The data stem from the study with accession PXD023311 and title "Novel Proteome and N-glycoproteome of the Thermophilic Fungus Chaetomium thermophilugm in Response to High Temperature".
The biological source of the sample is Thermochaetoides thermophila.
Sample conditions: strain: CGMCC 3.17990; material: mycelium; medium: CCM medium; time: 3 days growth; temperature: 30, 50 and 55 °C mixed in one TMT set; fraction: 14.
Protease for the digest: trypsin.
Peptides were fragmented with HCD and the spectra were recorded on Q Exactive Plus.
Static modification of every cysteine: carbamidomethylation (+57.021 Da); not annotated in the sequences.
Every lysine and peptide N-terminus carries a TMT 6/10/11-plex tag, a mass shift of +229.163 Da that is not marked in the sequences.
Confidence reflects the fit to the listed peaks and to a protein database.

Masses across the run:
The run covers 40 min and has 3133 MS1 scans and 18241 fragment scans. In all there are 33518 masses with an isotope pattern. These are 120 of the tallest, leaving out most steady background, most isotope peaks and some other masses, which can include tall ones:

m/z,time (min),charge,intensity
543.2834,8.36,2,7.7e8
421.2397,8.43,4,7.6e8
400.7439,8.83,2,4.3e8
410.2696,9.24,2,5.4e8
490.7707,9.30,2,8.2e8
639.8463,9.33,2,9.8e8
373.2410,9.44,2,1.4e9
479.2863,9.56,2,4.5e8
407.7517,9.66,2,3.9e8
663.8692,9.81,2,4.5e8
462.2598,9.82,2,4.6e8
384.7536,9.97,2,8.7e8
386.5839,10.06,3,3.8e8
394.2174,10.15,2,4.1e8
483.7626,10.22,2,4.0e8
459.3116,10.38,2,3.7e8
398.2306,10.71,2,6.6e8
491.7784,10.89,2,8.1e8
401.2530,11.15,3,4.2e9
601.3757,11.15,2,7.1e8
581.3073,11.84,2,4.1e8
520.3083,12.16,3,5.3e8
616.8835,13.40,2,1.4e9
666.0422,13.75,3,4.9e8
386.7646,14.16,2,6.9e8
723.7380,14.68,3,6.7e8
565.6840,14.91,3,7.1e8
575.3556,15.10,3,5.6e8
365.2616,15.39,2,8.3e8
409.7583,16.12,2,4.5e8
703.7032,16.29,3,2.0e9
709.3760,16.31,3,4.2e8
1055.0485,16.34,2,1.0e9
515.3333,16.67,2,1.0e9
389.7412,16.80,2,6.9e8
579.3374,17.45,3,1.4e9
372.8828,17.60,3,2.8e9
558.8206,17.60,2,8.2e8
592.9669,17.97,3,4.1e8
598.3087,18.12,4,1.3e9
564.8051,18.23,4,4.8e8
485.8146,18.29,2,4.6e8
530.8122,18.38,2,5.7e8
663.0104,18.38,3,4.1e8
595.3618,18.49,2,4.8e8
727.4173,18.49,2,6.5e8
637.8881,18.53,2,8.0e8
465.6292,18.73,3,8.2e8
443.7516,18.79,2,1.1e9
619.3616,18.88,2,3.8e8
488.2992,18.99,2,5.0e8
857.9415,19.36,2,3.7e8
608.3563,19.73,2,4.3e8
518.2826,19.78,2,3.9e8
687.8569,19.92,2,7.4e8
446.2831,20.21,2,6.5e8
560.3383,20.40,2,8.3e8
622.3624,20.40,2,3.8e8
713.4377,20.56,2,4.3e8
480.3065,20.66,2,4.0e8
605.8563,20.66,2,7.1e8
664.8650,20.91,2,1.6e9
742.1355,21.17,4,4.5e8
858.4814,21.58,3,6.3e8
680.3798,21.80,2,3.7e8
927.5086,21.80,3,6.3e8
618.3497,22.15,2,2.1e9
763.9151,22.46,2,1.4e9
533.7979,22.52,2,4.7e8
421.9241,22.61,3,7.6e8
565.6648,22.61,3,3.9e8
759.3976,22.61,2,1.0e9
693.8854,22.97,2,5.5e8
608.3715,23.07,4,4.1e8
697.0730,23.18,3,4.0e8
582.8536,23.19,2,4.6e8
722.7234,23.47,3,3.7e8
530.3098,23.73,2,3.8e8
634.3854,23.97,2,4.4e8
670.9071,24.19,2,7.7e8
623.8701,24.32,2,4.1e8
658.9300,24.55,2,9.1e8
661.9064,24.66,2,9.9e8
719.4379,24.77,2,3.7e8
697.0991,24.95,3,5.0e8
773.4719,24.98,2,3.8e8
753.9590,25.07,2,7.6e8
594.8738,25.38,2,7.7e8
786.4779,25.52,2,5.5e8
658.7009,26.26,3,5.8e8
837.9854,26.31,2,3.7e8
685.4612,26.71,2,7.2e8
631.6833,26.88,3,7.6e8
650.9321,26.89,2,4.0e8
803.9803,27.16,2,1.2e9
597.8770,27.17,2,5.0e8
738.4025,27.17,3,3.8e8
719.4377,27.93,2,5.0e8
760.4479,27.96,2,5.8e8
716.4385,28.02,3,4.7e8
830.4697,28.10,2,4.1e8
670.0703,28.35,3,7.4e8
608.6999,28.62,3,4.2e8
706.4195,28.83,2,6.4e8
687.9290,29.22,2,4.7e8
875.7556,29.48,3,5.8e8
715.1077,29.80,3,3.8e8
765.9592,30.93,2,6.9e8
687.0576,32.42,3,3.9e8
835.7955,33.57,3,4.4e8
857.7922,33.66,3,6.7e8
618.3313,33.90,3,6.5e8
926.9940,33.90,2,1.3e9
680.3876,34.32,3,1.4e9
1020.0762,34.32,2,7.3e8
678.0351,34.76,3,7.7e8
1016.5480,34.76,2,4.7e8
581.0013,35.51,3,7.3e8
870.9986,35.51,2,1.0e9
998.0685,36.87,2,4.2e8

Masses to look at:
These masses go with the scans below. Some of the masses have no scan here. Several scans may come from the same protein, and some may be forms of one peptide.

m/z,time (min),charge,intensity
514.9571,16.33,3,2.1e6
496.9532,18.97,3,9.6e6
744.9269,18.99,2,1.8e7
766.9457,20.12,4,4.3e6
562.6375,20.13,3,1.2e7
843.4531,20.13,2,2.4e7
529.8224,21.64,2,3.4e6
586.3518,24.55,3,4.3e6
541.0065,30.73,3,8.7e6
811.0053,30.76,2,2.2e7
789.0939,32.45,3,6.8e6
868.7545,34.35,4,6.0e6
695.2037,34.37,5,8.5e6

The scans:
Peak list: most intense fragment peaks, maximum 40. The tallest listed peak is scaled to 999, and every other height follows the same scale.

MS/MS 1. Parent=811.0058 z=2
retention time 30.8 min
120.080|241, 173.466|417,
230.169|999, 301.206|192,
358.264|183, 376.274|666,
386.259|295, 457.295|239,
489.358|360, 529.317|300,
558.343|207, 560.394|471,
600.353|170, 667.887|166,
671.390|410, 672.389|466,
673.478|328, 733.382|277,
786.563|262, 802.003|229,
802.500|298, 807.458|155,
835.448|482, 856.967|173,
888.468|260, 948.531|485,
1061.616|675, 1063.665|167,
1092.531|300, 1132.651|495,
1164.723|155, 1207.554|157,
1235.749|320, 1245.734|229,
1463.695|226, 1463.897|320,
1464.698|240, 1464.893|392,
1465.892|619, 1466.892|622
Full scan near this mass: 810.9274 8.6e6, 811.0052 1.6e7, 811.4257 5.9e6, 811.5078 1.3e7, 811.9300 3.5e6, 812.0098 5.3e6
Assignment: GVATNYLLALK [very strong]
Protein: NADPH--cytochrome P450 reductase (cprA, G0S5R5, Chaetomium thermophilum)
Fragment assignments:
376.27 → y1
489.36 → y2
560.39 → y3
673.48 → y4
786.56 → y5
1063.67 → y7
1164.72 → y8
1235.75 → y9
386.26 → b2
457.30 → b3
558.34 → b4
672.39 → b5
835.45 → b6
948.53 → b7
1061.62 → b8
1132.65 → b9
1245.73 → b10
358.26 → a2
807.46 → a6
802.00 → precursor-18^2
230.17 → tag ion
802.50 → precursor-18^2 iso1

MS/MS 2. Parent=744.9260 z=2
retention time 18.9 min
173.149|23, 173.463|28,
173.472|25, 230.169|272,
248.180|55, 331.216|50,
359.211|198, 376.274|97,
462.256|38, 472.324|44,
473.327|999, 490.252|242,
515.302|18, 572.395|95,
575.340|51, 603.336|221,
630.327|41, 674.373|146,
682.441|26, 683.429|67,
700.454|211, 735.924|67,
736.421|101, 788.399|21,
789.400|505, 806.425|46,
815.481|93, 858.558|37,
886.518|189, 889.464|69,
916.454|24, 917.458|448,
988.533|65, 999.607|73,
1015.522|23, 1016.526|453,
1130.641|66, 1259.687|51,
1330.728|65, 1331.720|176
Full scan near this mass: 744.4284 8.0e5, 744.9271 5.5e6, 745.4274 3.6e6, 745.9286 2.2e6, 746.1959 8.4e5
Assignment: EMIADQVPK [very strong]
Protein: dynamin GTPase (CTHT_0059440, G0SER5, Chaetomium thermophilum)
Fragment assignments:
376.27 → y1
473.33 → y2
572.40 → y3
700.45 → y4
815.48 → y5
886.52 → y6
999.61 → y7
1130.64 → y8
359.21 → b1
490.25 → b2
603.34 → b3
674.37 → b4
789.40 → b5
917.46 → b6
1016.53 → b7
682.44 → y4-18
683.43 → y4-17
331.22 → a1
462.26 → a2
575.34 → a3
889.46 → a6
988.53 → a7
735.92 → precursor-18^2
736.42 → precursor-17^2
230.17 → tag ion

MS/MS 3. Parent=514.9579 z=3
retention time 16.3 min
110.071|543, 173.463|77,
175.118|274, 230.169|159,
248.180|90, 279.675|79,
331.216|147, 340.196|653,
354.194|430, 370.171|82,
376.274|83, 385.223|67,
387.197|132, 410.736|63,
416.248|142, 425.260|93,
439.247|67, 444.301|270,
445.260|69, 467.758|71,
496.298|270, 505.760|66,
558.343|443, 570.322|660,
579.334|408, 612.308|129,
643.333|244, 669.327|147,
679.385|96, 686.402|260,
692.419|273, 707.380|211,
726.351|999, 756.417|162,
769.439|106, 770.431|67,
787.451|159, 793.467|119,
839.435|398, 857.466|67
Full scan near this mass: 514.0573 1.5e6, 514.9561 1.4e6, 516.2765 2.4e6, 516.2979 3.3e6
Assignment: TLNQTLM[+15.9949]AHIR [very strong]
Protein: dynamin GTPase (CTHT_0059440, G0SER5, Chaetomium thermophilum)
Fragment assignments:
175.12 → y1
425.26 → y3
496.30 → y4
643.33 → y5
756.42 → y6
857.47 → y7
331.22 → b1
444.30 → b2
558.34 → b3
686.40 → b4
787.45 → b5
579.33 → y5-64
692.42 → y6-64
793.47 → y7-64
769.44 → b5-18
110.07 → H immonium
230.17 → tag ion
Apparently also in the isolation window: WPGHLGGPQPDR/3 at m/z 515.94, with y3 387.20, b3 570.32, y5 612.31, y6 669.33, b4 707.38, y7 726.35, y8 839.44

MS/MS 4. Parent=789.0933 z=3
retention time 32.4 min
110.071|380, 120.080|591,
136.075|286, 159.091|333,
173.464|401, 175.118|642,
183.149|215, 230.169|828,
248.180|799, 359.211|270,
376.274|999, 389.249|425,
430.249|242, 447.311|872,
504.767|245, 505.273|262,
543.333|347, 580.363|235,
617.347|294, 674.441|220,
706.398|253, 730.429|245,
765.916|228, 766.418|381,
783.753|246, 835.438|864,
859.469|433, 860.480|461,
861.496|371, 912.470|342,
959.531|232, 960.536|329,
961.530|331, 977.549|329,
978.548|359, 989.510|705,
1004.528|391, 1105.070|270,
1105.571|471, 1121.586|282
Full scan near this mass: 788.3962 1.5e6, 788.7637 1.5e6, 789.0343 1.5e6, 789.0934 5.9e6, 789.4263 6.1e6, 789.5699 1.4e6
Assignment: EAIYEPIFGIVERDDLTR [moderate]
Protein: NADPH--cytochrome P450 reductase (cprA, G0S5R5, Chaetomium thermophilum), if the peptide is right
Fragment assignments:
175.12 → y1
389.25 → y3
765.92 → y13^2
359.21 → b1
430.25 → b2
543.33 → b3
706.40 → b4
835.44 → b5
120.08 → F immonium
136.08 → Y immonium
230.17 → tag ion
766.42 → y13^2 iso1

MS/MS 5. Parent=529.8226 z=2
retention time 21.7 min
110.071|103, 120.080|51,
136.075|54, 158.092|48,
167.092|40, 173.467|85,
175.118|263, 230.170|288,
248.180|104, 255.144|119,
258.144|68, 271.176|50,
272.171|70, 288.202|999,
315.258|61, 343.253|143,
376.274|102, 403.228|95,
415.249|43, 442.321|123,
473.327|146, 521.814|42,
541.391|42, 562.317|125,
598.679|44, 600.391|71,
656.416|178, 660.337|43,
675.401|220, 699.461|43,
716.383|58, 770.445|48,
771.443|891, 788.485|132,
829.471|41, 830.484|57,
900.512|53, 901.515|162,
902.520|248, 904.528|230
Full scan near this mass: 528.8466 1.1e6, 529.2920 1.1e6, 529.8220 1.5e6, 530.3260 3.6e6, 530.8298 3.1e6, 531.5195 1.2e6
Assignment: LVVDDLR [very strong]
Protein: HbrB-like protein (CTHT_0004970, G0RY07, Chaetomium thermophilum)
Fragment assignments:
175.12 → y1
288.20 → y2
403.23 → y3
343.25 → b1
442.32 → b2
541.39 → b3
656.42 → b4
771.44 → b5
158.09 → y1-17
271.18 → y2-17
315.26 → a1
230.17 → tag ion

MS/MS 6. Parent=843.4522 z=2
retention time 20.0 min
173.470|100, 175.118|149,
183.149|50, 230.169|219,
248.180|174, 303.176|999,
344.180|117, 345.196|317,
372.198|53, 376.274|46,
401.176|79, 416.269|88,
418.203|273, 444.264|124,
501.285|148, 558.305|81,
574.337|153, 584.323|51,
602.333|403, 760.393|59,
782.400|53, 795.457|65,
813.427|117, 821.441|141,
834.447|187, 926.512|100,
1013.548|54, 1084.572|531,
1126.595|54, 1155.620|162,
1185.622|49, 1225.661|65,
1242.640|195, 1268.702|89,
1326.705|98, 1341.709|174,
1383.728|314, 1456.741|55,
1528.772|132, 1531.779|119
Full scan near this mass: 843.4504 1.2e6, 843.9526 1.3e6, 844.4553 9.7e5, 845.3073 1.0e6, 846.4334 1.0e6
Assignment: DVGTPGGISAALN[+0.9840]GAR [very strong]
Protein: dynamin GTPase (CTHT_0059440, G0SER5, Chaetomium thermophilum)
Fragment assignments:
175.12 → y1
303.18 → y3
418.20 → y4
760.39 → y8
1185.62 → y13
1242.64 → y14
1341.71 → y15
345.20 → b1
444.26 → b2
501.29 → b3
602.33 → b4
813.43 → b7
926.51 → b8
1013.55 → b9
1084.57 → b10
1155.62 → b11
1268.70 → b12
1383.73 → b13
401.18 → y4-17
584.32 → b4-18
416.27 → a2
574.34 → a4
834.45 → precursor-18^2
230.17 → tag ion

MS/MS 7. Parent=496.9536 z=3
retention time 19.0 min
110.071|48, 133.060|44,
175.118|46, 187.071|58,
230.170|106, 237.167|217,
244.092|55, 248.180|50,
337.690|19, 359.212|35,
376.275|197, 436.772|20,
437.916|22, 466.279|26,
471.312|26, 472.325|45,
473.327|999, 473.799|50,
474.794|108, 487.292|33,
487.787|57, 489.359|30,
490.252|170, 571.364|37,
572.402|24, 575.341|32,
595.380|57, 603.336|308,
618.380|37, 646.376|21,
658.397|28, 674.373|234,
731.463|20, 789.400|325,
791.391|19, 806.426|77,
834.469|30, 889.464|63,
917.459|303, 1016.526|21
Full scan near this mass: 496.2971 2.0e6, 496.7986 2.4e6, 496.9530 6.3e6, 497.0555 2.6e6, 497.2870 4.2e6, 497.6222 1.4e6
Same neutral mass as scan 2, at another charge and at about the same time. Shared peaks include scan 2's b2, b3, b4, b5, b6, b7, y1 and y2.
Assignment: EMIADQVPK [very strong]
Protein: dynamin GTPase (CTHT_0059440, G0SER5, Chaetomium thermophilum)
Fragment assignments:
376.28 → y1
473.33 → y2
237.17 → y2^2
359.21 → b1
490.25 → b2
603.34 → b3
674.37 → b4
789.40 → b5
917.46 → b6
1016.53 → b7
575.34 → a3
646.38 → a4
889.46 → a6
187.07 → internal AD
244.09 → internal DQ
230.17 → tag ion

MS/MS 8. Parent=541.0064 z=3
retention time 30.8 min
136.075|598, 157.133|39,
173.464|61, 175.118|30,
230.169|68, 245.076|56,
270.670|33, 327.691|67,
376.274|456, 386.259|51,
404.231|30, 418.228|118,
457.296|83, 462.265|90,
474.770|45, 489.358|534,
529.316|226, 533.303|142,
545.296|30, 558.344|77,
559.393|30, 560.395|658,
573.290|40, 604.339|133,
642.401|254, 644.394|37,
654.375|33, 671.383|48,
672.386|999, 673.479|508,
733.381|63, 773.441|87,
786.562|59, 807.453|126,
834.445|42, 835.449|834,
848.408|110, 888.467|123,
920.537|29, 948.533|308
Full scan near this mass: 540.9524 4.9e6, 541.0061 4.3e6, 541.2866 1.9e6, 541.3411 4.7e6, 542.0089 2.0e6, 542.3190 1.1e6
Same neutral mass as scan 1, in a different charge state and at about the same time. Recurring here: that scan's b5, b6, b7, y1, y2, y3, y4 and y5.
Assignment: GVATNYLLALK [very strong]
Protein: NADPH--cytochrome P450 reductase (cprA, G0S5R5, Chaetomium thermophilum)
Fragment assignments:
376.27 → y1
489.36 → y2
560.40 → y3
673.48 → y4
786.56 → y5
386.26 → b2
457.30 → b3
558.34 → b4
672.39 → b5
835.45 → b6
948.53 → b7
654.38 → b5-18
644.39 → a5
807.45 → a6
920.54 → a7
136.08 → Y immonium
230.17 → tag ion
Apparently also in the isolation window: AIDLMDEAASSLR/3 at m/z 540.95, with y1 175.12, y4 462.27, b3 529.32, y5 533.30, y6 604.34, b4 642.40, y7 733.38, b5 773.44, y8 848.41, b6 888.47

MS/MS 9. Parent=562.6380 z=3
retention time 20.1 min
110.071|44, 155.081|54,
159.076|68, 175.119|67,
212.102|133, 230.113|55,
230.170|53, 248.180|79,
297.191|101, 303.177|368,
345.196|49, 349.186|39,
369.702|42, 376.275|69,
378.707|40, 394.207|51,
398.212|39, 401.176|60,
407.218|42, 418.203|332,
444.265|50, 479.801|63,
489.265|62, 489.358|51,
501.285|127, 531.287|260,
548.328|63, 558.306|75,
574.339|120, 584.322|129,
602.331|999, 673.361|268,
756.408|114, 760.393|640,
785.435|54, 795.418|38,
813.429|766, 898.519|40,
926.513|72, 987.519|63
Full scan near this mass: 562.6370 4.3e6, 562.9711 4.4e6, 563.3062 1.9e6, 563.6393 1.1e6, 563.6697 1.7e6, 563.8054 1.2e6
The same neutral mass as scan 6, in a different charge state and at about the same time. Shared peaks include scan 6's b3, b4, b7, b8, y1, y3, y4 and y8.
Assignment: DVGTPGGISAALN[+0.9840]GAR [very strong]
Protein: dynamin GTPase (CTHT_0059440, G0SER5, Chaetomium thermophilum)
Fragment assignments:
175.12 → y1
303.18 → y3
418.20 → y4
531.29 → y5
673.36 → y7
760.39 → y8
987.52 → y11
345.20 → b1
444.27 → b2
501.29 → b3
602.33 → b4
756.41 → b6
813.43 → b7
926.51 → b8
401.18 → y4-17
584.32 → b4-18
795.42 → b7-18
574.34 → a4
785.44 → a7
898.52 → a8
155.08 → internal PG
159.08 → internal GT
212.10 → internal PGG
230.11 → internal SAA
230.17 → tag ion

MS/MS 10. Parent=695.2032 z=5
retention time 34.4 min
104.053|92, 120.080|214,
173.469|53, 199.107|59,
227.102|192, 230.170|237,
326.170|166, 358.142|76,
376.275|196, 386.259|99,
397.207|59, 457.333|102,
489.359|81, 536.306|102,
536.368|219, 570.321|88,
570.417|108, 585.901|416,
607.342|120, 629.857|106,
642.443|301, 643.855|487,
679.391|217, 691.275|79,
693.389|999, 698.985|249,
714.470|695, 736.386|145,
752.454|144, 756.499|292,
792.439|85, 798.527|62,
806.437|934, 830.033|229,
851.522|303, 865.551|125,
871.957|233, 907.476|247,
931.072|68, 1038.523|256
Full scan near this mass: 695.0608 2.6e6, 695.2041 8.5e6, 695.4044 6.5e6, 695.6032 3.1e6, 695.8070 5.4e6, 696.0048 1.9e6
Assignment: NSTGPRPSLFVPEMAFDLLVKPQIK [very strong]
Protein: dynamin GTPase (CTHT_0059440, G0SER5, Chaetomium thermophilum)
Fragment assignments:
376.28 → y1
489.36 → y2
714.47 → y4
536.37 → y5^2
585.90 → y6^2
642.44 → y7^2
698.99 → y8^2
756.50 → y9^2
830.03 → y10^2
865.55 → y11^2
931.07 → y12^2
570.32 → b9^2
643.86 → b10^2
693.39 → b11^2
806.44 → b13^2
871.96 → b14^2
907.48 → b15^2
1038.52 → b17^2
199.11 → internal PE-28
227.10 → internal PE
326.17 → internal VPE
358.14 → internal PEM
457.33 → internal VK
570.42 → internal LVK
691.28 → internal PEMAFD
104.05 → M immonium
120.08 → F immonium
230.17 → tag ion

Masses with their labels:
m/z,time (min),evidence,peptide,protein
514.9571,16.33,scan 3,TLNQTLM[+15.9949]AHIR,dynamin GTPase (G0SER5)
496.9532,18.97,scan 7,EMIADQVPK,dynamin GTPase (G0SER5)
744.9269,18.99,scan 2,EMIADQVPK,dynamin GTPase (G0SER5)
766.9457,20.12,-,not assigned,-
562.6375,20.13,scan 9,DVGTPGGISAALN[+0.9840]GAR,dynamin GTPase (G0SER5)
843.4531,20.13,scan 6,DVGTPGGISAALN[+0.9840]GAR,dynamin GTPase (G0SER5)
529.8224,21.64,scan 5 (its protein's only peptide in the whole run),LVVDDLR,HbrB-like protein (G0RY07) (rests on one peptide)
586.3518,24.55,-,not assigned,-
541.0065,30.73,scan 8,GVATNYLLALK,cprA
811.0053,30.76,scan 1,GVATNYLLALK,cprA
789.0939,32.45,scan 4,EAIYEPIFGIVERDDLTR (uncertain),"cprA, if the peptide is right"
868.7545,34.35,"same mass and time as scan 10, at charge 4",NSTGPRPSLFVPEMAFDLLVKPQIK,dynamin GTPase (G0SER5)
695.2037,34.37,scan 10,NSTGPRPSLFVPEMAFDLLVKPQIK,dynamin GTPase (G0SER5)

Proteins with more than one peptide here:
- Scans 2, 3, 6, 7, 9 and 10: 4 peptides of dynamin GTPase (CTHT_0059440, G0SER5, Chaetomium thermophilum). These scans cover residues 285-295, 399-423, 580-595 and 717-725 of its 788 residues.